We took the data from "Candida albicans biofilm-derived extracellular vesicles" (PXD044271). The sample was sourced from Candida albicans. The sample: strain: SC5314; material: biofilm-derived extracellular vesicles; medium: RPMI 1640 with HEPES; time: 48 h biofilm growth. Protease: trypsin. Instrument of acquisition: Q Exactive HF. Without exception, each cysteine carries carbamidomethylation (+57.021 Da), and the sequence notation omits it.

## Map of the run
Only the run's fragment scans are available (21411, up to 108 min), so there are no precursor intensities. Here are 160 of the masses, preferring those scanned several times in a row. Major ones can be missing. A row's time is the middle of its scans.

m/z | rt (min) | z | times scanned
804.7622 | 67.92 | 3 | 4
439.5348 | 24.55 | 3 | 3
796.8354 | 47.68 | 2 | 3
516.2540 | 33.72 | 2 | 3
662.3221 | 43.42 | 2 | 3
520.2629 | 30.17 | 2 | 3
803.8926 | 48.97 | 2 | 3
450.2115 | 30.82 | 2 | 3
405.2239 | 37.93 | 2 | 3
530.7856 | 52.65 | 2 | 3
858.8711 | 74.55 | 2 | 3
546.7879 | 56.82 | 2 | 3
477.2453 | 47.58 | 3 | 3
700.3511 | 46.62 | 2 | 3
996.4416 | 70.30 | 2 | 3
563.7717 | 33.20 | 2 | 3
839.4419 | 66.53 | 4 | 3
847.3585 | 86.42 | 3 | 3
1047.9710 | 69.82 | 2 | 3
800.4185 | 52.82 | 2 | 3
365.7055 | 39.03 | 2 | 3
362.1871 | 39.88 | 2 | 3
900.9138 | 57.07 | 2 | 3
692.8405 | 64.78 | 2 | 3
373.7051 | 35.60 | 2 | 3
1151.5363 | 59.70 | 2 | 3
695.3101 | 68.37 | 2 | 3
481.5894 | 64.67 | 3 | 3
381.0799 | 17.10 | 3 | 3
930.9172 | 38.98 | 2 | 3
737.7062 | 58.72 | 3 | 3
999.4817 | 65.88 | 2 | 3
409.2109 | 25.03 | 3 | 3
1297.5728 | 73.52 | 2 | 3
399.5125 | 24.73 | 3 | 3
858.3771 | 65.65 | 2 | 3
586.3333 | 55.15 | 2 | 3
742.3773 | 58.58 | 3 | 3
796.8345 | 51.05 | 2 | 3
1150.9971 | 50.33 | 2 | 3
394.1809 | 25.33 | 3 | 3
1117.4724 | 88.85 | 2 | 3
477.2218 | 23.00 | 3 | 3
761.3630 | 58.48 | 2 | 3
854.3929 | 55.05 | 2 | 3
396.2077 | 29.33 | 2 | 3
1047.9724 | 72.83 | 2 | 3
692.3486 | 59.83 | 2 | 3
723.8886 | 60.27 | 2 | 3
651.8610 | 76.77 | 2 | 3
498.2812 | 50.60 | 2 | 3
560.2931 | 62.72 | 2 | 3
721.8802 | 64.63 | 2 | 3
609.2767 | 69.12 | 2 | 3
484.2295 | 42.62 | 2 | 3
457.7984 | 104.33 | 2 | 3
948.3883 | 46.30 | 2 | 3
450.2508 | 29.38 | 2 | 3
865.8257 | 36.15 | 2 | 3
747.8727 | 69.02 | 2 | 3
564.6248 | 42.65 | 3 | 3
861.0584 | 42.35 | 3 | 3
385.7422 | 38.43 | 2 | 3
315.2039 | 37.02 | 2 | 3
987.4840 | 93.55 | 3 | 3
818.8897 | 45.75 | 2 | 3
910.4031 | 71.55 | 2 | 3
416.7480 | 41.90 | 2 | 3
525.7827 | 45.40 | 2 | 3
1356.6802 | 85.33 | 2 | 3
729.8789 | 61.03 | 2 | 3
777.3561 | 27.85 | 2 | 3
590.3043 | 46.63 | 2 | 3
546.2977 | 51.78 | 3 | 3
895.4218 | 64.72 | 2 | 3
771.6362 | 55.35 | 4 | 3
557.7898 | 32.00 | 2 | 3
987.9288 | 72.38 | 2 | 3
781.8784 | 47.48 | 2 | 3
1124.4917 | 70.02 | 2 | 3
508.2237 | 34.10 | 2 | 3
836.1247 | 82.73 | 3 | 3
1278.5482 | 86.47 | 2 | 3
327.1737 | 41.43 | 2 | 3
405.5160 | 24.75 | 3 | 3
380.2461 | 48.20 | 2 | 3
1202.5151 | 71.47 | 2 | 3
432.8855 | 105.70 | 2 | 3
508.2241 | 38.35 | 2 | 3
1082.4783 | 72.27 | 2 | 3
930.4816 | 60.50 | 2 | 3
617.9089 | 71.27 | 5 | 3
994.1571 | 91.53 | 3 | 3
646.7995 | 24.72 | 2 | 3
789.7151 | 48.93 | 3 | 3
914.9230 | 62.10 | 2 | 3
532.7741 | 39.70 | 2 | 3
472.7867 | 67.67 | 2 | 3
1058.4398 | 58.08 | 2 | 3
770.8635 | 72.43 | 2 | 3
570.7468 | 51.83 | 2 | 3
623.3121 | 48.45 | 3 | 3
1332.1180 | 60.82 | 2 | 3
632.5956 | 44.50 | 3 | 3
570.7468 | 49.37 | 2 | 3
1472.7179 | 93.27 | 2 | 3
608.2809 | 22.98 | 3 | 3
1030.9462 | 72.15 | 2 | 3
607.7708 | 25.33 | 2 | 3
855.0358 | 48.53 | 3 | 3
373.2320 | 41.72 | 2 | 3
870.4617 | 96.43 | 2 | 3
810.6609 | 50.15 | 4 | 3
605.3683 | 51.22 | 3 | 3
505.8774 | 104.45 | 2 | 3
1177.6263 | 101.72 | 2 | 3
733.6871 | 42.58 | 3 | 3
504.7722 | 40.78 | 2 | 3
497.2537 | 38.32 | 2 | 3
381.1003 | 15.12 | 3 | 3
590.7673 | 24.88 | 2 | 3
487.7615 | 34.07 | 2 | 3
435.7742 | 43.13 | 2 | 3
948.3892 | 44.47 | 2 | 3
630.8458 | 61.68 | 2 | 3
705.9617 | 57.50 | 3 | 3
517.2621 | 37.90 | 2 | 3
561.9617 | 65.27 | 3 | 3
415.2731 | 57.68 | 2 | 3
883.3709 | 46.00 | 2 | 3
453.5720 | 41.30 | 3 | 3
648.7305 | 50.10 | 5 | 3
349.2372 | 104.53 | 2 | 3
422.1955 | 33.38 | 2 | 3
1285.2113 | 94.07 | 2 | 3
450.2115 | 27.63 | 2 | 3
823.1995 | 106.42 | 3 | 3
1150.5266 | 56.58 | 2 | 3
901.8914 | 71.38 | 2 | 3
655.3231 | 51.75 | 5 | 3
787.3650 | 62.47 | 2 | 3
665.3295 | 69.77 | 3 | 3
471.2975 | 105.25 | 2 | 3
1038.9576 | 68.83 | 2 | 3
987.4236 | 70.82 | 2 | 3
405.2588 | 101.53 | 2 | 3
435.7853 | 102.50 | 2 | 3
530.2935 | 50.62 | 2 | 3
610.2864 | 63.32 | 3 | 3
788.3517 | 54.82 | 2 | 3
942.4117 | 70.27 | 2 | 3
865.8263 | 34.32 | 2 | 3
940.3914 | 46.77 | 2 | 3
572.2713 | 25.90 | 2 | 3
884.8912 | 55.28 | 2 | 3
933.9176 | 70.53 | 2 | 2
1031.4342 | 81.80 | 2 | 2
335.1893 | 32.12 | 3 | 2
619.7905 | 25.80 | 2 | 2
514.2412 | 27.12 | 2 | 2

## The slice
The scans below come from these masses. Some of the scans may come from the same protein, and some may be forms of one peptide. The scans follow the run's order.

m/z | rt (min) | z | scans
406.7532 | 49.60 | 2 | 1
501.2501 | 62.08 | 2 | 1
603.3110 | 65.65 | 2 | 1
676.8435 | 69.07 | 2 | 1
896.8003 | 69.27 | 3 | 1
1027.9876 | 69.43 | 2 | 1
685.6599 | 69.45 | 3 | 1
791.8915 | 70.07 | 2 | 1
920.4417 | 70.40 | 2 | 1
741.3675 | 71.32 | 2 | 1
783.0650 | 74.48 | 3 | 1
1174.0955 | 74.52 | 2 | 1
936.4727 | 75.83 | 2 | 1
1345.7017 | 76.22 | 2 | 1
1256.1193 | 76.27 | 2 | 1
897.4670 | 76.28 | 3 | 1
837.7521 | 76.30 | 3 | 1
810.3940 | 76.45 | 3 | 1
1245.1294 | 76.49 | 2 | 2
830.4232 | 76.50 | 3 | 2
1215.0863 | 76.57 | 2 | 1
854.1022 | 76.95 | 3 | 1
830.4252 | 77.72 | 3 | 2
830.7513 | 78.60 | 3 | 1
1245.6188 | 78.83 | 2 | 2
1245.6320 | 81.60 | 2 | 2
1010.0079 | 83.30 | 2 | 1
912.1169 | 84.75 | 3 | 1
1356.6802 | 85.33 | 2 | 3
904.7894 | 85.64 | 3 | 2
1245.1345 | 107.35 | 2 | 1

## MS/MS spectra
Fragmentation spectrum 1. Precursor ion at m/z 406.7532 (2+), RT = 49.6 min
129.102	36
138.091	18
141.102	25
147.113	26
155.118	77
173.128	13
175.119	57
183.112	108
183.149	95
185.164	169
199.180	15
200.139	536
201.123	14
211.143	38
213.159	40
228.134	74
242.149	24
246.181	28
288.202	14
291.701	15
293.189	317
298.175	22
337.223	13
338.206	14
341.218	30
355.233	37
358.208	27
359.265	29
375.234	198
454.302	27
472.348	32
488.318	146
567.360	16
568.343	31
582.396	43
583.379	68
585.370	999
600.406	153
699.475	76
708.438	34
Candidate sequences:
* NLPISLR	0.99
Source protein: Secreted aspartic protease 5 (SAP5, P43094)
Fragment matches: {"173.128": "IS-CO internal", "175.119": "y1", "183.112": "IS-H2O internal", "183.149": "LP-CO internal", "200.139": "a2", "201.123": "IS internal", "211.143": "LP internal", "228.134": "b2", "288.202": "y2", "293.189": "y5^2", "298.175": "PIS internal", "341.218": "y6-NH3^2", "358.208": "y3-NH3", "375.234": "y3", "488.318": "y4", "567.360": "y5-H2O", "568.343": "y5-NH3", "585.370": "y5"}

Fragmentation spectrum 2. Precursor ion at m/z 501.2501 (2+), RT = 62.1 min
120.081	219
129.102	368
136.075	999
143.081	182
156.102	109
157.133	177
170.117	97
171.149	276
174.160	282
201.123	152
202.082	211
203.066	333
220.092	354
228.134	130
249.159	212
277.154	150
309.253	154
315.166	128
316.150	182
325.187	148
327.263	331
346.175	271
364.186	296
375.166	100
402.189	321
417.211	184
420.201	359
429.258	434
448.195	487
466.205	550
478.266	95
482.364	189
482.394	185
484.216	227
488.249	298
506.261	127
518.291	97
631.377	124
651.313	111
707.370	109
Candidate sequences:
* AAYSLYLNS	0.80
Source protein: Secreted aspartic protease 5 (SAP5, P43094), if the peptide is right
Fragment matches: {"136.075": "Imm-Y", "143.081": "b2", "202.082": "y2-H2O", "203.066": "y2-NH3", "220.092": "y2", "315.166": "y3-H2O", "316.150": "y3-NH3", "346.175": "YSL-H2O internal", "364.186": "YSL internal", "375.166": "b4-H2O", "478.266": "a5", "488.249": "b5-H2O", "506.261": "b5", "651.313": "b6-H2O"}

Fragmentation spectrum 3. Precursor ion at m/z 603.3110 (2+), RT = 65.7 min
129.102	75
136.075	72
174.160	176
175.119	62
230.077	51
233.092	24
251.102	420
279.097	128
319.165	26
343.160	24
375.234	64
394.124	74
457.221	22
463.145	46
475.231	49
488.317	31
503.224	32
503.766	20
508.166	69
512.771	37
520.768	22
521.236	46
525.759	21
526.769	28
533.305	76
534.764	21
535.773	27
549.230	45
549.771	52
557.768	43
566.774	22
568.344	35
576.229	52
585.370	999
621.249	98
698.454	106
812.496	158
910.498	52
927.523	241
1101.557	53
Compared with scan 1, the neutral mass is about 393.12 Da heavier. The peaks in common include scan 1's y1, y3, y4 and y5. Moved by the same mass: that scan's b2 to 621.249 (b5 here).
Candidate sequences:
* DYDNLPISLR	0.99
Source protein: Secreted aspartic protease 5 (SAP5, P43094)
Fragment matches: {"136.075": "Imm-Y", "175.119": "y1", "230.077": "DN internal", "251.102": "a2", "279.097": "b2", "343.160": "DNL internal", "375.234": "y3", "394.124": "b3", "488.317": "y4", "508.166": "b4", "568.344": "y5-NH3", "585.370": "y5", "621.249": "b5", "698.454": "y6", "812.496": "y7", "910.498": "y8-NH3", "927.523": "y8"}

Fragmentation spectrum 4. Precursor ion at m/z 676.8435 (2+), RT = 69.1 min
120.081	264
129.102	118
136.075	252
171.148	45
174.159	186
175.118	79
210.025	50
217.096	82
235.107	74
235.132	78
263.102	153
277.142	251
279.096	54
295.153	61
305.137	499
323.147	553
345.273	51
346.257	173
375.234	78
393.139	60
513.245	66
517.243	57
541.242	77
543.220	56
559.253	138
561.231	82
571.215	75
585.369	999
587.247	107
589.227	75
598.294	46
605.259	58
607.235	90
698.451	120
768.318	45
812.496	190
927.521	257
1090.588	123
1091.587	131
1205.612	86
Compared with scan 3, this peptide measures about 147.06 Da heavier. Shared peaks include that scan's y1, y3, y5, y6, y7 and y8. Shifted by that mass: scan 3's b5 to 768.318 (b6 here).
Candidate sequences:
* FDYDNLPISLR	0.99
Source protein: Secreted aspartic protease 5 (SAP5, P43094)
Fragment matches: {"120.081": "Imm-F", "136.075": "Imm-Y", "175.118": "y1", "235.107": "a2", "263.102": "b2", "279.096": "DY internal", "375.234": "y3", "393.139": "YDN internal", "585.369": "y5", "698.451": "y6", "768.318": "b6", "812.496": "y7", "927.521": "y8", "1090.588": "y9", "1091.587": "y9 isotope", "1205.612": "y10"}

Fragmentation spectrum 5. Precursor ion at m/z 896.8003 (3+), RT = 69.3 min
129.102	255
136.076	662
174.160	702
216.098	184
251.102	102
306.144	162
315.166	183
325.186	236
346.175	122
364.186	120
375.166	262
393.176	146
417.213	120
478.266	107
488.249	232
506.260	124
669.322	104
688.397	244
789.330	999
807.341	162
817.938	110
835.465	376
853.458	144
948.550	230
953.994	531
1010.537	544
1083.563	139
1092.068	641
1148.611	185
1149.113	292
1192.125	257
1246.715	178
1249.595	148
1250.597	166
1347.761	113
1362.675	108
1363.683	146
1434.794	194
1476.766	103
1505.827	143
Candidate sequences:
* AAYSLYLNSAEASTGQIIFGGIDKAK	0.99
Source protein: Secreted aspartic protease 5 (SAP5, P43094)
Fragment matches: {"129.102": "y1-H2O", "136.076": "Imm-Y", "251.102": "YS internal", "306.144": "b3", "315.166": "LNS internal", "346.175": "YSL-H2O internal", "364.186": "YSL internal", "375.166": "b4-H2O", "393.176": "b4", "478.266": "a5", "488.249": "b5-H2O", "506.260": "b5", "669.322": "b6", "688.397": "y7", "817.938": "y16^2", "835.465": "y8", "853.458": "y17^2", "948.550": "y9", "953.994": "y19^2", "1010.537": "y20^2", "1083.563": "y21-NH3^2", "1092.068": "y21^2", "1148.611": "y22^2", "1149.113": "y22^2 isotope", "1192.125": "y23^2", "1246.715": "y12", "1347.761": "y13", "1434.794": "y14", "1505.827": "y15"}

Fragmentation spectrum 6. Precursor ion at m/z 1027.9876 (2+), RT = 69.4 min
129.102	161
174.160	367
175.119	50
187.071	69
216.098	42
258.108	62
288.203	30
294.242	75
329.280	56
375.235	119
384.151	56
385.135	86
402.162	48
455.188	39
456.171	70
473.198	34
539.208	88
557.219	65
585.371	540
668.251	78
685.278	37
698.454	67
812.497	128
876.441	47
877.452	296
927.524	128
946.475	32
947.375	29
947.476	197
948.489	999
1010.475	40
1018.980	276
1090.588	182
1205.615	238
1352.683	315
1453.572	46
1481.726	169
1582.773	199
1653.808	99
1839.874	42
Against scan 4, this peptide measures about 702.29 Da heavier. Shared peaks include scan 4's y1, y3, y5, y6, y7, y8, y9 and y10.
Candidate sequences:
* QSGEATEFDYDNLPISLR	0.99
Source protein: Secreted aspartic protease 5 (SAP5, P43094)
Fragment matches: {"175.119": "y1", "187.071": "GE internal", "216.098": "b2", "258.108": "GEA internal", "288.203": "y2", "375.235": "y3", "384.151": "b4-H2O", "385.135": "b4-NH3", "402.162": "b4", "455.188": "b5-H2O", "456.171": "b5-NH3", "473.198": "b5", "557.219": "b6-NH3", "585.371": "y5", "685.278": "b7-H2O", "698.454": "y6", "812.497": "y7", "927.524": "y8", "947.375": "b9-H2O", "1018.980": "precursor-H2O^2", "1090.588": "y9", "1205.615": "y10", "1352.683": "y11", "1453.572": "b13-NH3", "1481.726": "y12", "1582.773": "y13", "1653.808": "y14", "1839.874": "y16"}

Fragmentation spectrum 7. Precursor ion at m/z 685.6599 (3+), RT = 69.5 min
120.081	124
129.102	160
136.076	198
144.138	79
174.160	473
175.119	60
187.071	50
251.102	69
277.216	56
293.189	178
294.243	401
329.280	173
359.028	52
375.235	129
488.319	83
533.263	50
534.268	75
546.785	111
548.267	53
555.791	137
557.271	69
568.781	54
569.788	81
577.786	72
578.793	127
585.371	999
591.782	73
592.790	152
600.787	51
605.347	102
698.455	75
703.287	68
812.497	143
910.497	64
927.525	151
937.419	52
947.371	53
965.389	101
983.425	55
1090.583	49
Same neutral mass as scan 6, in a different charge state and at about the same time. The peaks in common include scan 6's y1, y3, y5, y6, y7, y8 and y9.
Candidate sequences:
* QSGEATEFDYDNLPISLR	0.99
Source protein: Secreted aspartic protease 5 (SAP5, P43094)
Fragment matches: {"120.081": "Imm-F", "136.076": "Imm-Y", "175.119": "y1", "187.071": "GE internal", "293.189": "y5^2", "375.235": "y3", "488.319": "y4", "585.371": "y5", "698.455": "y6", "703.287": "b7", "812.497": "y7", "910.497": "y8-NH3", "927.525": "y8", "947.371": "b9-H2O", "965.389": "b9", "1090.583": "y9"}

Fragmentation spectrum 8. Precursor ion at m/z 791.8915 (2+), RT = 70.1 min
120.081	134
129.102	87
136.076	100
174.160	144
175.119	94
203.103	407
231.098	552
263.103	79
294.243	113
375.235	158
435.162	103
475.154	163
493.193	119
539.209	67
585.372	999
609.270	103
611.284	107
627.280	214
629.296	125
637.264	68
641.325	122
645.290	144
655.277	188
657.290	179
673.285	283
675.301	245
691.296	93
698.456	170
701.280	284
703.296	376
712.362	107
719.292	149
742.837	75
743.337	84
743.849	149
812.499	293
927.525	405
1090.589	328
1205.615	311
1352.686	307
Relative to scan 4, this peptide measures about 230.10 Da heavier. The peaks in common include that scan's y1, y3, y5, y6, y7, y8, y9 and y10. Moved by the same mass: scan 4's b2 to 493.193 (b4 here).
Candidate sequences:
* TEFDYDNLPISLR	0.99
Source protein: Secreted aspartic protease 5 (SAP5, P43094)
Fragment matches: {"120.081": "Imm-F", "136.076": "Imm-Y", "175.119": "y1", "203.103": "a2", "231.098": "b2", "263.103": "FD internal", "375.235": "y3", "493.193": "b4", "585.372": "y5", "698.456": "y6", "812.499": "y7", "927.525": "y8", "1090.589": "y9", "1205.615": "y10", "1352.686": "y11"}

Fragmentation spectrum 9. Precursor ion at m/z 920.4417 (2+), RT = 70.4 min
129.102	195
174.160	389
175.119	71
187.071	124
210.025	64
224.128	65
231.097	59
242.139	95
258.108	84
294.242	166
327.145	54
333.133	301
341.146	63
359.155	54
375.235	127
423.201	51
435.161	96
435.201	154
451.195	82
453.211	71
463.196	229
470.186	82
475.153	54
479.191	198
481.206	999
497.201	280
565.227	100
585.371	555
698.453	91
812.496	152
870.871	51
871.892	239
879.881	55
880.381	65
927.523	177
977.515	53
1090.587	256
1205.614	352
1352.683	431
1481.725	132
Against scan 7, this peptide measures about 215.09 Da lighter. Shared peaks include that scan's y1, y3, y5, y6, y7, y8 and y9.
Candidate sequences:
* GEATEFDYDNLPISLR	0.99
Source protein: Secreted aspartic protease 5 (SAP5, P43094)
Fragment matches: {"175.119": "y1", "187.071": "b2", "258.108": "b3", "341.146": "b4-H2O", "359.155": "b4", "375.235": "y3", "470.186": "b5-H2O", "585.371": "y5", "698.453": "y6", "812.496": "y7", "927.523": "y8", "1090.587": "y9", "1205.614": "y10", "1352.683": "y11", "1481.725": "y12"}

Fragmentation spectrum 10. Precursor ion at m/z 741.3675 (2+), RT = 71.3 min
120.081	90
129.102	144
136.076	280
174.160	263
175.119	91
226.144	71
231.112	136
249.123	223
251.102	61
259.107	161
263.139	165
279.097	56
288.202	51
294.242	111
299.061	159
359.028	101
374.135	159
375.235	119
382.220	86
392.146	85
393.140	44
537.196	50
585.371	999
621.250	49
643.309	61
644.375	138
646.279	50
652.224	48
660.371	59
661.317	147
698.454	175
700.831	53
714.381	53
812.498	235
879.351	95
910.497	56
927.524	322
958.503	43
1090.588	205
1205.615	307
Compared with scan 8, this peptide measures about 101.05 Da lighter. The peaks in common include that scan's y1, y3, y5, y6, y7, y8, y9 and y10. Shifted by that mass: scan 8's b4 to 392.146 (b3 here).
Candidate sequences:
* EFDYDNLPISLR	0.99
Source protein: Secreted aspartic protease 5 (SAP5, P43094)
Fragment matches: {"120.081": "Imm-F", "136.076": "Imm-Y", "175.119": "y1", "249.123": "a2", "251.102": "DY-CO internal", "259.107": "b2-H2O", "279.097": "DY internal", "288.202": "y2", "374.135": "b3-H2O", "375.235": "y3", "392.146": "b3", "393.140": "YDN internal", "537.196": "b4-H2O", "585.371": "y5", "652.224": "b5-H2O", "698.454": "y6", "812.498": "y7", "879.351": "b7-H2O", "910.497": "y8-NH3", "927.524": "y8", "1090.588": "y9", "1205.615": "y10"}

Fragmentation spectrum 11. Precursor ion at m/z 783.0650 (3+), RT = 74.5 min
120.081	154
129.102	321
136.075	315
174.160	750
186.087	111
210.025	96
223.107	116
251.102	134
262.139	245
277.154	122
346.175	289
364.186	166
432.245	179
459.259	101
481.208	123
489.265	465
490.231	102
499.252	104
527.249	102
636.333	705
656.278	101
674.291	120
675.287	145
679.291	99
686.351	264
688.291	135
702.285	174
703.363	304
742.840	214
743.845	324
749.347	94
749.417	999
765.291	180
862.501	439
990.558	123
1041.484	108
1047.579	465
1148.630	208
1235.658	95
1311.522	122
Candidate sequences:
* YSLYLNSAEASTGQIIFGGIDK	0.99
Source protein: Secreted aspartic protease 5 (SAP5, P43094)
Fragment matches: {"120.081": "Imm-F", "129.102": "y1-H2O", "136.075": "Imm-Y", "186.087": "GQ internal", "223.107": "a2", "251.102": "b2", "262.139": "y2", "277.154": "LY internal", "346.175": "b3-H2O", "364.186": "b3", "432.245": "y4", "489.265": "y5", "499.252": "a4", "527.249": "b4", "636.333": "y6", "749.417": "y7", "862.501": "y8", "990.558": "y9", "1041.484": "b9", "1047.579": "y10", "1148.630": "y11", "1235.658": "y12"}

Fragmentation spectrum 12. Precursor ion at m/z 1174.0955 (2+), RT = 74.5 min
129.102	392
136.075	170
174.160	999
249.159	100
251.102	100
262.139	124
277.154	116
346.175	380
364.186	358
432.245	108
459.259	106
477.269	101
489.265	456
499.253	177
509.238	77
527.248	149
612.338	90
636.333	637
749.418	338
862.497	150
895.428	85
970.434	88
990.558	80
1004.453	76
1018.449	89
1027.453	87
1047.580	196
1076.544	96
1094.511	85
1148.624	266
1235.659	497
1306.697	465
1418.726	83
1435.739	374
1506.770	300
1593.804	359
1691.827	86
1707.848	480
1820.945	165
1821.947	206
Same neutral mass as scan 11, at another charge and at about the same time. Recurring here: that scan's y5, y6, y7, y8, y9, y10, y11 and y12.
Candidate sequences:
* YSLYLNSAEASTGQIIFGGIDK	0.99
Source protein: Secreted aspartic protease 5 (SAP5, P43094)
Fragment matches: {"129.102": "y1-H2O", "136.075": "Imm-Y", "249.159": "LY-CO internal", "251.102": "b2", "262.139": "y2", "277.154": "LY internal", "346.175": "b3-H2O", "364.186": "b3", "432.245": "y4", "477.269": "SLYL internal", "489.265": "y5", "499.253": "a4", "509.238": "b4-H2O", "527.248": "b4", "636.333": "y6", "749.418": "y7", "862.497": "y8", "990.558": "y9", "1047.580": "y10", "1094.511": "b10-H2O", "1148.624": "y11", "1235.659": "y12", "1306.697": "y13", "1435.739": "y14", "1506.770": "y15", "1593.804": "y16", "1707.848": "y17", "1820.945": "y18", "1821.947": "y18 isotope"}

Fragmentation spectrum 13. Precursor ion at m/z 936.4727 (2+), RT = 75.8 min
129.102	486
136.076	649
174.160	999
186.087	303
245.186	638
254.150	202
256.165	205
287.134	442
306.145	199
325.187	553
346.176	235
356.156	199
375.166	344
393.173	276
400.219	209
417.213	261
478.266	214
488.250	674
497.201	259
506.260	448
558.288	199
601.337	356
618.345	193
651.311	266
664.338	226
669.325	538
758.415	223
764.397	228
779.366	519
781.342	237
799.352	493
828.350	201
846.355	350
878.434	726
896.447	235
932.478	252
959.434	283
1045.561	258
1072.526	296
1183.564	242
Against scan 5, this peptide measures about 816.45 Da lighter. Shared peaks include scan 5's b3, b4, b5 and b6. Shifted by that mass: that scan's y14 to 618.345 (y6 here).
Candidate sequences:
* AAYSLYLNSAEASTGQII	0.90
Source protein: Secreted aspartic protease 5 (SAP5, P43094)
Fragment matches: {"136.076": "Imm-Y", "186.087": "GQ internal", "245.186": "y2", "287.134": "TGQ internal", "306.145": "b3", "375.166": "b4-H2O", "393.173": "b4", "400.219": "TGQI internal", "478.266": "a5", "488.250": "b5-H2O", "506.260": "b5", "618.345": "y6", "651.311": "b6-H2O", "669.325": "b6", "764.397": "b7-H2O", "878.434": "b8-H2O", "896.447": "b8", "1072.526": "y11-H2O", "1183.564": "b11"}

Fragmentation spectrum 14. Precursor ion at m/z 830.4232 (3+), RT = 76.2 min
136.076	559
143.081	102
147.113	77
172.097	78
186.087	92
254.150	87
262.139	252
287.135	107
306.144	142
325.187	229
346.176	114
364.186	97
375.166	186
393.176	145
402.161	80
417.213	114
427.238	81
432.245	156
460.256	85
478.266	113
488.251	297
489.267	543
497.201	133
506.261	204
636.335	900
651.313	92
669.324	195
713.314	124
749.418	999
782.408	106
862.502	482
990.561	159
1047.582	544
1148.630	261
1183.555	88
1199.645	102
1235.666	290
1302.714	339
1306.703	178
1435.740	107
Compared with scan 12, the neutral mass is about 142.07 Da heavier. The peaks in common include that scan's y7, y8, y9, y10, y11, y12, y13 and y14. Moved by the same mass: that scan's b2 to 393.176 (b4 here), b3 to 506.261 (b5 here), b4 to 669.324 (b6 here).
Candidate sequences:
* AAYSLYLNSAEASTGQIIFGGIDK	0.99
Source protein: Secreted aspartic protease 5 (SAP5, P43094)
Fragment matches: {"136.076": "Imm-Y", "143.081": "b2", "147.113": "y1", "186.087": "GQ internal", "262.139": "y2", "287.135": "TGQ internal", "306.144": "b3", "346.176": "YSL-H2O internal", "364.186": "YSL internal", "375.166": "b4-H2O", "393.176": "b4", "402.161": "NSAE internal", "432.245": "y4", "478.266": "a5", "488.251": "b5-H2O", "489.267": "y5", "506.261": "b5", "636.335": "y6", "651.313": "b6-H2O", "669.324": "b6", "749.418": "y7", "782.408": "b7", "862.502": "y8", "990.561": "y9", "1047.582": "y10", "1148.630": "y11", "1183.555": "b11", "1235.666": "y12", "1306.703": "y13", "1435.740": "y14"}

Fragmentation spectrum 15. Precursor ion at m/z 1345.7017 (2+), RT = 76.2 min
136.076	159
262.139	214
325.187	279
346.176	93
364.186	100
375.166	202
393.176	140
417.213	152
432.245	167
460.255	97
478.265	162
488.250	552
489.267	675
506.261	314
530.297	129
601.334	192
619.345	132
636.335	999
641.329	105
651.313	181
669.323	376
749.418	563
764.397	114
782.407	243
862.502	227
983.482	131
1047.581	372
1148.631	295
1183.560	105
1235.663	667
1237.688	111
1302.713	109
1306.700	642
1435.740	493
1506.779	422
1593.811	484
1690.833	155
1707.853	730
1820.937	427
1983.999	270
Candidate sequences:
* AAYSLYLNSAEASTGQIIFGGIDKAK selected as M+2	0.60
Source protein: Secreted aspartic protease 5 (SAP5, P43094), if the peptide is right
Fragment matches: {"136.076": "Imm-Y", "346.176": "YSL-H2O internal", "364.186": "YSL internal", "375.166": "b4-H2O", "393.176": "b4", "478.265": "a5", "488.250": "b5-H2O", "506.261": "b5", "641.329": "a6", "651.313": "b6-H2O", "669.323": "b6", "764.397": "b7-H2O", "782.407": "b7", "983.482": "b9", "1183.560": "b11"}

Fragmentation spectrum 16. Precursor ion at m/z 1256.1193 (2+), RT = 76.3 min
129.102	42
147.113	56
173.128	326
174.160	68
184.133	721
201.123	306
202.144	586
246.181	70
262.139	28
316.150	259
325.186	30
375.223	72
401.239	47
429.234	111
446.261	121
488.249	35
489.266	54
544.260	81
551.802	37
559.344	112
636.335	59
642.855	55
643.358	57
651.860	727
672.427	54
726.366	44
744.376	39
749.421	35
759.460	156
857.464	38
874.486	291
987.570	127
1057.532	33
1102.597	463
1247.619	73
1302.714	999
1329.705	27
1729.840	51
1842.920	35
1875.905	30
Candidate sequences:
* AAYSLYLNSAEASTGQIIFGGIDK plus a sodium ion in place of a proton (+21.982 Da), site not determined	0.40
Source protein: Secreted aspartic protease 5 (SAP5, P43094), if the peptide is right
Fragment matches: {"129.102": "y1-H2O", "147.113": "y1", "262.139": "y2", "375.223": "y3", "488.249": "b5-H2O", "489.266": "y5", "636.335": "y6", "749.421": "y7", "1247.619": "precursor-NH3^2", "1729.840": "y17", "1842.920": "y18", "1875.905": "b18"}

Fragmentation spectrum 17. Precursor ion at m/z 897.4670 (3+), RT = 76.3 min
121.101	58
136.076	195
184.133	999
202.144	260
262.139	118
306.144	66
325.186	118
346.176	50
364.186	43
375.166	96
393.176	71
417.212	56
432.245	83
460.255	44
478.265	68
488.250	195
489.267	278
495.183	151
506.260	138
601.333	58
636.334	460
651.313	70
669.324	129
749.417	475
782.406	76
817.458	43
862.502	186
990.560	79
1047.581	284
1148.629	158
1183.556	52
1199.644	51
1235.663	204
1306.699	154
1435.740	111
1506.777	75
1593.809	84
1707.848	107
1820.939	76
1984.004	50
Candidate sequences:
* AAYSLYLNSAEASTGQIIFGGIDKAK selected as M+2	0.60
Source protein: Secreted aspartic protease 5 (SAP5, P43094), if the peptide is right
Fragment matches: {"136.076": "Imm-Y", "306.144": "b3", "346.176": "YSL-H2O internal", "364.186": "YSL internal", "375.166": "b4-H2O", "393.176": "b4", "478.265": "a5", "488.250": "b5-H2O", "506.260": "b5", "651.313": "b6-H2O", "669.324": "b6", "782.406": "b7", "817.458": "y8-H2O", "1183.556": "b11"}

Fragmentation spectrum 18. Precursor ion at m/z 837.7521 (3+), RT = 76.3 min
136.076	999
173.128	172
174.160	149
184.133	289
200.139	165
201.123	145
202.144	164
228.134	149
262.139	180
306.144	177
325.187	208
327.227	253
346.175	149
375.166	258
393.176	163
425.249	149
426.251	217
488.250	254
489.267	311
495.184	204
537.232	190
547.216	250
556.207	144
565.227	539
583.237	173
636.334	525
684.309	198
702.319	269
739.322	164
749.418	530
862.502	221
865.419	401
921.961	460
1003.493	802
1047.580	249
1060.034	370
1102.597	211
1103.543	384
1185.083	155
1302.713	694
Compared with scan 14, the neutral mass is about 21.99 Da heavier. The peaks in common include that scan's b3, b4, y2, y5, y6, y7, y8 and y10.
Candidate sequences:
* AAYSLYLNSAEASTGQIIFGGIDK + a sodium ion in place of a proton (+21.982 Da) (site open)	0.90
Source protein: Secreted aspartic protease 5 (SAP5, P43094)
Fragment matches: {"136.076": "Imm-Y", "173.128": "SL-CO internal", "200.139": "LN-CO internal", "201.123": "SL internal", "228.134": "LN internal", "262.139": "y2", "306.144": "b3", "375.166": "b4-H2O", "393.176": "b4", "488.250": "b5-H2O", "489.267": "y5", "636.334": "y6", "749.418": "y7", "862.502": "y8", "865.419": "y17^2", "921.961": "y18^2", "1003.493": "y19^2", "1047.580": "y10", "1060.034": "y20^2", "1103.543": "y21^2", "1185.083": "y22^2"}

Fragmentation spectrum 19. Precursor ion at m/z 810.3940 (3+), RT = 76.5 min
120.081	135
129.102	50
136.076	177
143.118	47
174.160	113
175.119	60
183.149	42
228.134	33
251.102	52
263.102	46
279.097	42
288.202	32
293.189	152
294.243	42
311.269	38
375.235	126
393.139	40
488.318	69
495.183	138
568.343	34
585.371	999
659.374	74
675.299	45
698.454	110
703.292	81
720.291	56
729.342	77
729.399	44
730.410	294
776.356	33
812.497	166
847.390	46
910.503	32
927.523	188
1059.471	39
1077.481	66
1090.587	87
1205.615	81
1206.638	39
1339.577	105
Relative to scan 6, this peptide measures about 374.20 Da heavier. Shared peaks include scan 6's y2, y3, y5, y6, y7, y8, y9 and y10. Moved by the same mass: that scan's b4 to 776.356 (b8 here), b5 to 847.390 (b9 here).
Candidate sequences:
* GIGFQSGEATEFDYDNLPISLR	0.99
Source protein: Secreted aspartic protease 5 (SAP5, P43094)
Fragment matches: {"120.081": "Imm-F", "136.076": "Imm-Y", "143.118": "a2", "175.119": "y1", "228.134": "b3", "251.102": "DY-CO internal", "263.102": "FD internal", "279.097": "DY internal", "288.202": "y2", "293.189": "y5^2", "375.235": "y3", "393.139": "YDN internal", "488.318": "y4", "568.343": "y5-NH3", "585.371": "y5", "698.454": "y6", "776.356": "b8", "812.497": "y7", "847.390": "b9", "910.503": "y8-NH3", "927.523": "y8", "1059.471": "b11-H2O", "1077.481": "b11", "1090.587": "y9", "1205.615": "y10", "1339.577": "b13"}

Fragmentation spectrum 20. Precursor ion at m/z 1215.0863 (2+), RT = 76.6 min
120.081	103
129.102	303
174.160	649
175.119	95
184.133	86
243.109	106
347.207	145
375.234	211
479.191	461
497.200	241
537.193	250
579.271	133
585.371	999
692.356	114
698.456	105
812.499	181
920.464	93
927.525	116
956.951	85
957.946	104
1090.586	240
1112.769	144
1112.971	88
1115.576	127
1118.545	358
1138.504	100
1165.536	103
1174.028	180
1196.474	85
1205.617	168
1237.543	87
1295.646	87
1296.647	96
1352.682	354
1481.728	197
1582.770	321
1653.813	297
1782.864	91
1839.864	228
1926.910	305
Same neutral mass as scan 19, in a different charge state and at about the same time. Shared peaks include that scan's y1, y3, y5, y6, y7, y8, y9 and y10.
Candidate sequences:
* GIGFQSGEATEFDYDNLPISLR	0.99
Source protein: Secreted aspartic protease 5 (SAP5, P43094)
Fragment matches: {"120.081": "Imm-F", "175.119": "y1", "375.234": "y3", "585.371": "y5", "698.456": "y6", "812.499": "y7", "927.525": "y8", "1090.586": "y9", "1205.617": "y10", "1352.682": "y11", "1481.728": "y12", "1582.770": "y13", "1653.813": "y14", "1782.864": "y15", "1839.864": "y16", "1926.910": "y17"}

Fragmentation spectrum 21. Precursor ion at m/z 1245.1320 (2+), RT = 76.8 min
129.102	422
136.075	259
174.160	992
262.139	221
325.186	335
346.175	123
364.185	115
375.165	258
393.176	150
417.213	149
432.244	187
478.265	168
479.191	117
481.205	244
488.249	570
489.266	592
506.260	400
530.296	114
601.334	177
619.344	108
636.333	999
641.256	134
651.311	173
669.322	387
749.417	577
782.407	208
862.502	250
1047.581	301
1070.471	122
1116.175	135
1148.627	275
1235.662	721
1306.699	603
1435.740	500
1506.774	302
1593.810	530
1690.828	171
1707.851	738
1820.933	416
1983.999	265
The same neutral mass as scan 14, in a different charge state. Recurring here: scan 14's y6, y7, y8, y10, y11, y12, y13 and y14.
Candidate sequences:
* AAYSLYLNSAEASTGQIIFGGIDK	0.99
Source protein: Secreted aspartic protease 5 (SAP5, P43094)
Fragment matches: {"129.102": "y1-H2O", "136.075": "Imm-Y", "262.139": "y2", "346.175": "YSL-H2O internal", "364.185": "YSL internal", "375.165": "b4-H2O", "393.176": "b4", "432.244": "y4", "478.265": "a5", "488.249": "b5-H2O", "489.266": "y5", "506.260": "b5", "636.333": "y6", "651.311": "b6-H2O", "669.322": "b6", "749.417": "y7", "782.407": "b7", "862.502": "y8", "1047.581": "y10", "1148.627": "y11", "1235.662": "y12", "1306.699": "y13", "1435.740": "y14", "1506.774": "y15", "1593.810": "y16", "1690.828": "y17-NH3", "1707.851": "y17", "1820.933": "y18", "1983.999": "y19"}

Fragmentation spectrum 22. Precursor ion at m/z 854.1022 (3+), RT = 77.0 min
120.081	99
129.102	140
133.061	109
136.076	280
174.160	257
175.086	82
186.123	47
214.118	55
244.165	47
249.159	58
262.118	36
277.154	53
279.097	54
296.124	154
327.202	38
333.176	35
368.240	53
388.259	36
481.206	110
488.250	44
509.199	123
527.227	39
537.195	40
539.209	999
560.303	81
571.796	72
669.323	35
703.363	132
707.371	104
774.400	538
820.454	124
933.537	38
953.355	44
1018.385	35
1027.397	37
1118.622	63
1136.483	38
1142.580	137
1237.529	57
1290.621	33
Against scan 21, this peptide measures about 71.04 Da heavier. Recurring here: that scan's b6. Shifted by that mass: scan 21's y2 to 333.176 (y3 here), y5 to 560.303 (y6 here), y6 to 707.371 (y7 here), y7 to 820.454 (y8 here), y8 to 933.537 (y9 here).
Candidate sequences:
* AAYSLYLNSAEASTGQIIFGGIDKA	0.90
Source protein: Secreted aspartic protease 5 (SAP5, P43094)
Fragment matches: {"120.081": "Imm-F", "136.076": "Imm-Y", "333.176": "y3", "488.250": "b5-H2O", "560.303": "y6", "669.323": "b6", "707.371": "y7", "820.454": "y8", "933.537": "y9", "1118.622": "y11"}

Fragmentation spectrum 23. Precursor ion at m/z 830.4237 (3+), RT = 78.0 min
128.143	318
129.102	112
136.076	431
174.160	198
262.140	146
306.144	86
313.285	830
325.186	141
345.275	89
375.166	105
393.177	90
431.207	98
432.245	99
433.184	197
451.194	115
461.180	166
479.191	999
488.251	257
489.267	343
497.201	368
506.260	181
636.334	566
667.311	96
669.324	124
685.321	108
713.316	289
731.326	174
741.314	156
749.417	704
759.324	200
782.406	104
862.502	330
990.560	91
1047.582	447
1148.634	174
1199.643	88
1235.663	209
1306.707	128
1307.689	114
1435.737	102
The same neutral mass as scan 21, at another charge. Recurring here: scan 21's y6, y7, y8, y10, y11, y12, y13 and y14.
Candidate sequences:
* AAYSLYLNSAEASTGQIIFGGIDK	0.99
Source protein: Secreted aspartic protease 5 (SAP5, P43094)
Fragment matches: {"129.102": "y1-H2O", "136.076": "Imm-Y", "262.140": "y2", "306.144": "b3", "375.166": "b4-H2O", "393.177": "b4", "432.245": "y4", "488.251": "b5-H2O", "489.267": "y5", "506.260": "b5", "636.334": "y6", "669.324": "b6", "749.417": "y7", "782.406": "b7", "862.502": "y8", "990.560": "y9", "1047.582": "y10", "1148.634": "y11", "1235.663": "y12", "1306.707": "y13", "1435.737": "y14"}

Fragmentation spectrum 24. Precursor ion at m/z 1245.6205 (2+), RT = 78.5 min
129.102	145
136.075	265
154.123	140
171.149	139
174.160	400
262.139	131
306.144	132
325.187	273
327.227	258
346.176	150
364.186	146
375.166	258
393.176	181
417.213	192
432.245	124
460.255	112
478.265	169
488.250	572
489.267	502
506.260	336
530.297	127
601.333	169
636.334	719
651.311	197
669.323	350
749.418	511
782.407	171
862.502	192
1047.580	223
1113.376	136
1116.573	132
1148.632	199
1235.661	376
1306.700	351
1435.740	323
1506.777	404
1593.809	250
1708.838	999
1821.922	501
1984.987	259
Compared with scan 21, the neutral mass is about 0.98 Da heavier. Recurring here: scan 21's y8, y10, y11, y12, y13, y14, y15 and y16. Shifted by that mass: scan 21's y17 to 1708.838, y18 to 1821.922, y19 to 1984.987.
Candidate sequences:
* AAYSLYLN(deam)SAEASTGQIIFGGIDK	0.99
Source protein: Secreted aspartic protease 5 (SAP5, P43094)
Fragment matches: {"129.102": "y1-H2O", "136.075": "Imm-Y", "262.139": "y2", "306.144": "b3", "346.176": "YSL-H2O internal", "364.186": "YSL internal", "375.166": "b4-H2O", "393.176": "b4", "432.245": "y4", "478.265": "a5", "488.250": "b5-H2O", "489.267": "y5", "506.260": "b5", "636.334": "y6", "651.311": "b6-H2O", "669.323": "b6", "749.418": "y7", "782.407": "b7", "862.502": "y8", "1047.580": "y10", "1148.632": "y11", "1235.661": "y12", "1306.700": "y13", "1435.740": "y14", "1506.777": "y15", "1593.809": "y16", "1708.838": "y17", "1821.922": "y18", "1984.987": "y19"}

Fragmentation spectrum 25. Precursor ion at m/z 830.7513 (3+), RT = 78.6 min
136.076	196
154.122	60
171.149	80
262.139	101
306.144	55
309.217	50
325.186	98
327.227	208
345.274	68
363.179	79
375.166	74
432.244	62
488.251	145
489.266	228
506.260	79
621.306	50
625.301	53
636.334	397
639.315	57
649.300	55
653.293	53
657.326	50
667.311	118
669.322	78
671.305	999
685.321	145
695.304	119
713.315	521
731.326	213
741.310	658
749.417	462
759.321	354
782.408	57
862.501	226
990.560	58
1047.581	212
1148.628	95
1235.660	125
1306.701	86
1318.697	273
The same neutral mass as scan 24, at another charge and at about the same time. Recurring here: scan 24's y5, y6, y7, y8, y10, y11, y12 and y13.
Candidate sequences:
* AAYSLYLN(deam)SAEASTGQIIFGGIDK	0.90
Source protein: Secreted aspartic protease 5 (SAP5, P43094)
Fragment matches: {"136.076": "Imm-Y", "262.139": "y2", "306.144": "b3", "375.166": "b4-H2O", "432.244": "y4", "488.251": "b5-H2O", "489.266": "y5", "506.260": "b5", "636.334": "y6", "669.322": "b6", "749.417": "y7", "782.408": "b7", "862.501": "y8", "990.560": "y9", "1047.581": "y10", "1148.628": "y11", "1235.660": "y12", "1306.701": "y13"}

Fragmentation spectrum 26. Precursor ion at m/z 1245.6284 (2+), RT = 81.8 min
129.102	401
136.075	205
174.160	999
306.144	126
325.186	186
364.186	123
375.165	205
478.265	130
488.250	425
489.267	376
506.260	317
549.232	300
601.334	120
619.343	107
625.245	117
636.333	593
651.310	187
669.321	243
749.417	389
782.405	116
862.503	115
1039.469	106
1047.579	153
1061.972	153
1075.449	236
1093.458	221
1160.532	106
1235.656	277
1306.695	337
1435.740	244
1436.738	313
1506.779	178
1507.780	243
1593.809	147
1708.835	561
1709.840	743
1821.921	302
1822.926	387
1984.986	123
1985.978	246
Same neutral mass as scan 25, in a different charge state, but 3 min later. Recurring here: scan 25's b7, y5, y6, y7, y8, y10, y12 and y13.
Candidate sequences:
* AAYSLYLN(deam)SAEASTGQIIFGGIDK	0.99
Source protein: Secreted aspartic protease 5 (SAP5, P43094)
Fragment matches: {"129.102": "y1-H2O", "136.075": "Imm-Y", "306.144": "b3", "364.186": "YSL internal", "375.165": "b4-H2O", "478.265": "a5", "488.250": "b5-H2O", "489.267": "y5", "506.260": "b5", "636.333": "y6", "651.310": "b6-H2O", "669.321": "b6", "749.417": "y7", "782.405": "b7", "862.503": "y8", "1047.579": "y10", "1235.656": "y12", "1306.695": "y13", "1435.740": "y14", "1436.738": "y14 isotope", "1506.779": "y15", "1507.780": "y15 isotope", "1593.809": "y16", "1708.835": "y17", "1709.840": "y17 isotope", "1821.921": "y18", "1822.926": "y18 isotope", "1984.986": "y19", "1985.978": "y19 isotope"}

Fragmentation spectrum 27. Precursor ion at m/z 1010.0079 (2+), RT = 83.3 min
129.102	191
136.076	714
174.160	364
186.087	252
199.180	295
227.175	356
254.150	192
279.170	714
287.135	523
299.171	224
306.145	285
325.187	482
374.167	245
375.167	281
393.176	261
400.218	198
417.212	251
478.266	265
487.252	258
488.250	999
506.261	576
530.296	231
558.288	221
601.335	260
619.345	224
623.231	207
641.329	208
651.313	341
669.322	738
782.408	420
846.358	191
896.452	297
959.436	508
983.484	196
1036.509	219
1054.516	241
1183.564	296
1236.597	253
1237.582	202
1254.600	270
Against scan 13, the neutral mass is about 147.07 Da heavier. Recurring here: that scan's b3, b4, b5, b6, b8 and b11.
Candidate sequences:
* AAYSLYLNSAEASTGQIIF	0.99
Source protein: Secreted aspartic protease 5 (SAP5, P43094)
Fragment matches: {"136.076": "Imm-Y", "186.087": "GQ internal", "199.180": "II-CO internal", "227.175": "II internal", "279.170": "y2", "287.135": "TGQ internal", "299.171": "GQI internal", "306.145": "b3", "374.167": "STGQ internal", "375.167": "b4-H2O", "393.176": "b4", "400.218": "TGQI internal", "478.266": "a5", "488.250": "b5-H2O", "506.261": "b5", "641.329": "a6", "651.313": "b6-H2O", "669.322": "b6", "782.408": "b7", "896.452": "b8", "983.484": "b9", "1036.509": "b10-H2O", "1054.516": "b10", "1183.564": "b11", "1236.597": "b12-H2O", "1254.600": "b12"}

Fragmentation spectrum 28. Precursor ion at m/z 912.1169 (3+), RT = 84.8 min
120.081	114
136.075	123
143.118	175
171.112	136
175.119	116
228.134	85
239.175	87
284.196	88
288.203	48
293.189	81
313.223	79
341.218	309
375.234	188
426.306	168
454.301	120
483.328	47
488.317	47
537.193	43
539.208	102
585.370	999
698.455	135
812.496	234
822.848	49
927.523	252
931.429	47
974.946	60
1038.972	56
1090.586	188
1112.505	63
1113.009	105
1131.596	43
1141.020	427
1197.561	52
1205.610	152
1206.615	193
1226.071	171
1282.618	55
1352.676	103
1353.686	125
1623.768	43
Against scan 19, this peptide measures about 305.17 Da heavier. Shared peaks include that scan's y4, y5, y5^2, y6, y7, y8, y9 and y10.
Candidate sequences:
* GILGIGFQSGEATEFDYDNLPISLR plus a sodium ion in place of a proton (+21.982 Da), site not determined	0.90
Source protein: Secreted aspartic protease 5 (SAP5, P43094)
Fragment matches: {"120.081": "Imm-F", "136.075": "Imm-Y", "143.118": "a2", "171.112": "b2", "175.119": "y1", "228.134": "NL internal", "284.196": "b3", "288.203": "y2", "293.189": "y5^2", "313.223": "a4", "341.218": "b4", "375.234": "y3", "426.306": "a5", "454.301": "b5", "488.317": "y4", "585.370": "y5", "698.455": "y6", "812.496": "y7", "927.523": "y8", "931.429": "y16^2", "974.946": "y17^2", "1038.972": "y18^2", "1090.586": "y9", "1112.505": "y19^2", "1113.009": "y19^2 isotope", "1141.020": "y20^2", "1197.561": "y21^2", "1205.610": "y10", "1206.615": "y10 isotope", "1226.071": "y22^2", "1282.618": "y23^2", "1352.676": "y11", "1353.686": "y11 isotope"}

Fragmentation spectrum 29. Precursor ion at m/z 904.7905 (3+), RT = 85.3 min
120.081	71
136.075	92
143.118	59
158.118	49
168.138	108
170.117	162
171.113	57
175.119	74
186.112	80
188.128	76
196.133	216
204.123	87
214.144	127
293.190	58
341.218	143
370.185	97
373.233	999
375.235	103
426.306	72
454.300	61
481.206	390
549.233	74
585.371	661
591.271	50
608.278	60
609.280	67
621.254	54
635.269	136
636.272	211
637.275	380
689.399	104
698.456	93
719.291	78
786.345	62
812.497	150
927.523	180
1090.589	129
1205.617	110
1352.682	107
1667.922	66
Compared with scan 28, the neutral mass is about 21.98 Da lighter. The peaks in common include that scan's y5, y5^2, y6, y7, y8, y9, y10 and y11.
Candidate sequences:
* GILGIGFQSGEATEFDYDNLPISLR	0.99
Source protein: Secreted aspartic protease 5 (SAP5, P43094)
Fragment matches: {"120.081": "Imm-F", "136.075": "Imm-Y", "143.118": "a2", "171.113": "b2", "175.119": "y1", "293.190": "y5^2", "341.218": "b4", "375.235": "y3", "426.306": "a5", "454.300": "b5", "585.371": "y5", "698.456": "y6", "812.497": "y7", "927.523": "y8", "1090.589": "y9", "1205.617": "y10", "1352.682": "y11"}

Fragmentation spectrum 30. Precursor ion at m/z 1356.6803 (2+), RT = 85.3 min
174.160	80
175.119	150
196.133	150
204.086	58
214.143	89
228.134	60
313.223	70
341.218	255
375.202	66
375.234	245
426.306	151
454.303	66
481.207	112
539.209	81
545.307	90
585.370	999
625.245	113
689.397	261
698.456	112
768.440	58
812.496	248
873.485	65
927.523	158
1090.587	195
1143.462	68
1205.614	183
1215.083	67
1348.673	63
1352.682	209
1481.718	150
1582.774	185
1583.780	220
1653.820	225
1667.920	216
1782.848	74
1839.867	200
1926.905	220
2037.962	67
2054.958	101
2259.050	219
The same neutral mass as scan 29, at another charge and at about the same time. Recurring here: that scan's y3, y5, y6, y7, y8, y9, y10 and y11.
Candidate sequences:
* GILGIGFQSGEATEFDYDNLPISLR	0.99
Source protein: Secreted aspartic protease 5 (SAP5, P43094)
Fragment matches: {"175.119": "y1", "228.134": "NL internal", "313.223": "a4", "341.218": "b4", "375.202": "GIGF internal", "375.234": "y3", "426.306": "a5", "454.303": "b5", "585.370": "y5", "698.456": "y6", "768.440": "b8-H2O", "812.496": "y7", "873.485": "b9", "927.523": "y8", "1090.587": "y9", "1205.614": "y10", "1215.083": "y22^2", "1352.682": "y11", "1481.718": "y12", "1582.774": "y13", "1583.780": "y13 isotope", "1653.820": "y14", "1782.848": "y15", "1839.867": "y16", "1926.905": "y17", "2054.958": "y18", "2259.050": "y20"}

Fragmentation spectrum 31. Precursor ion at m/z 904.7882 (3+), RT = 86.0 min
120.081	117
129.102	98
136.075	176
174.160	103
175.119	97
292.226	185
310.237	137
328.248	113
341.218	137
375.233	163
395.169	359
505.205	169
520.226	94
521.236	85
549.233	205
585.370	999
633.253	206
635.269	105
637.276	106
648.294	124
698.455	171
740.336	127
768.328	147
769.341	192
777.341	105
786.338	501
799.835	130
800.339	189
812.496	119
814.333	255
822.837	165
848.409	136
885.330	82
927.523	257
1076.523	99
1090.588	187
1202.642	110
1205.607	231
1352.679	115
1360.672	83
The same neutral mass as scan 30, in a different charge state. The peaks in common include that scan's y3, y5, y6, y7, y8, y9, y10 and y11.
Candidate sequences:
* GILGIGFQSGEATEFDYDNLPISLR	0.90
Source protein: Secreted aspartic protease 5 (SAP5, P43094)
Fragment matches: {"120.081": "Imm-F", "136.075": "Imm-Y", "175.119": "y1", "341.218": "b4", "375.233": "y3", "585.370": "y5", "698.455": "y6", "812.496": "y7", "927.523": "y8", "1090.588": "y9", "1205.607": "y10", "1352.679": "y11", "1360.672": "b14"}

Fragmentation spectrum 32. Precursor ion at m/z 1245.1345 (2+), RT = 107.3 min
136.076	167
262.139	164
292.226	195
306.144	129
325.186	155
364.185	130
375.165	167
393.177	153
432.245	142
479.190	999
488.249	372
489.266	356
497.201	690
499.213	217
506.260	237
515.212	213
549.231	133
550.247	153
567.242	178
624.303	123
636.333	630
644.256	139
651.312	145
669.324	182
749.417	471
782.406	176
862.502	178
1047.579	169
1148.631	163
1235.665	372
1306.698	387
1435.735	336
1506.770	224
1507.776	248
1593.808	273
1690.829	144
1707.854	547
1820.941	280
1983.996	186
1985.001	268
The same precursor as scan 21, but 31 min later. Recurring here: that scan's y12, y13, y14, y15, y16, y17, y18 and y19.
Candidate sequences:
* AAYSLYLNSAEASTGQIIFGGIDK	0.99
Source protein: Secreted aspartic protease 5 (SAP5, P43094)
Fragment matches: {"136.076": "Imm-Y", "262.139": "y2", "306.144": "b3", "364.185": "YSL internal", "375.165": "b4-H2O", "393.177": "b4", "432.245": "y4", "488.249": "b5-H2O", "489.266": "y5", "506.260": "b5", "636.333": "y6", "651.312": "b6-H2O", "669.324": "b6", "749.417": "y7", "782.406": "b7", "862.502": "y8", "1047.579": "y10", "1148.631": "y11", "1235.665": "y12", "1306.698": "y13", "1435.735": "y14", "1506.770": "y15", "1507.776": "y15 isotope", "1593.808": "y16", "1690.829": "y17-NH3", "1707.854": "y17", "1820.941": "y18", "1983.996": "y19", "1985.001": "y19 isotope"}

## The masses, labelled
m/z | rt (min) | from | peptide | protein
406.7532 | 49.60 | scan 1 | NLPISLR | SAP5
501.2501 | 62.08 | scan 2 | AAYSLYLNS (uncertain) | SAP5, if the peptide is right
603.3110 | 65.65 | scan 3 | DYDNLPISLR | SAP5
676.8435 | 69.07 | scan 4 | FDYDNLPISLR | SAP5
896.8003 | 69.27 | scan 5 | AAYSLYLNSAEASTGQIIFGGIDKAK | SAP5
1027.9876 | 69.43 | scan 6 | QSGEATEFDYDNLPISLR | SAP5
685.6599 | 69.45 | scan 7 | QSGEATEFDYDNLPISLR | SAP5
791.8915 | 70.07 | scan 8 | TEFDYDNLPISLR | SAP5
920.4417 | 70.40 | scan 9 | GEATEFDYDNLPISLR | SAP5
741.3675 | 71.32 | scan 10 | EFDYDNLPISLR | SAP5
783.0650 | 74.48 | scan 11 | YSLYLNSAEASTGQIIFGGIDK | SAP5
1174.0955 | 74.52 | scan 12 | YSLYLNSAEASTGQIIFGGIDK | SAP5
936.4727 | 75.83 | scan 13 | AAYSLYLNSAEASTGQII | SAP5
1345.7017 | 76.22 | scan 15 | AAYSLYLNSAEASTGQIIFGGIDKAK selected as M+2 (uncertain) | SAP5, if the peptide is right
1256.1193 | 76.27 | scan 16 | AAYSLYLNSAEASTGQIIFGGIDK and a sodium ion in place of a proton (+21.982 Da), position not fixed by the fragments (only a guess) | SAP5, if the peptide is right
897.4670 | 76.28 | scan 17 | AAYSLYLNSAEASTGQIIFGGIDKAK selected as M+2 (uncertain) | SAP5, if the peptide is right
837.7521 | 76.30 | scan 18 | AAYSLYLNSAEASTGQIIFGGIDK + a sodium ion in place of a proton (+21.982 Da) (site open) | SAP5
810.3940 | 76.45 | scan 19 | GIGFQSGEATEFDYDNLPISLR | SAP5
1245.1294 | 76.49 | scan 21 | AAYSLYLNSAEASTGQIIFGGIDK | SAP5
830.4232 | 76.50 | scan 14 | AAYSLYLNSAEASTGQIIFGGIDK | SAP5
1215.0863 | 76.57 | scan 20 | GIGFQSGEATEFDYDNLPISLR | SAP5
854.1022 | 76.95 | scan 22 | AAYSLYLNSAEASTGQIIFGGIDKA | SAP5
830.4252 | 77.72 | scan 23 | AAYSLYLNSAEASTGQIIFGGIDK | SAP5
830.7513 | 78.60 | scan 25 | AAYSLYLN(deam)SAEASTGQIIFGGIDK | SAP5
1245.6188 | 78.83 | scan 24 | AAYSLYLN(deam)SAEASTGQIIFGGIDK | SAP5
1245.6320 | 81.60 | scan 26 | AAYSLYLN(deam)SAEASTGQIIFGGIDK | SAP5
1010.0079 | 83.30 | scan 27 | AAYSLYLNSAEASTGQIIF | SAP5
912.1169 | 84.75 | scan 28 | GILGIGFQSGEATEFDYDNLPISLR with a sodium ion in place of a proton (+21.982 Da) (unlocalised) | SAP5
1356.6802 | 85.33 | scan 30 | GILGIGFQSGEATEFDYDNLPISLR | SAP5
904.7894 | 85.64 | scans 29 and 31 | GILGIGFQSGEATEFDYDNLPISLR | SAP5
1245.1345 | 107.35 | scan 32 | AAYSLYLNSAEASTGQIIFGGIDK | SAP5

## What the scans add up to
- Scans 1, 3, 4, 5, 6, 7, 8, 9, 10, 11, 12, 13, 14, 18, 19, 20, 21, 22, 23, 24, 25, 26, 27, 28, 29, 30, 31 and 32: 15 peptides of Secreted aspartic protease 5 (SAP5, P43094). These scans cover residues 198-222 and 230-255 of its 418 residues. Scans 2, 15, 16 and 17 may belong here too.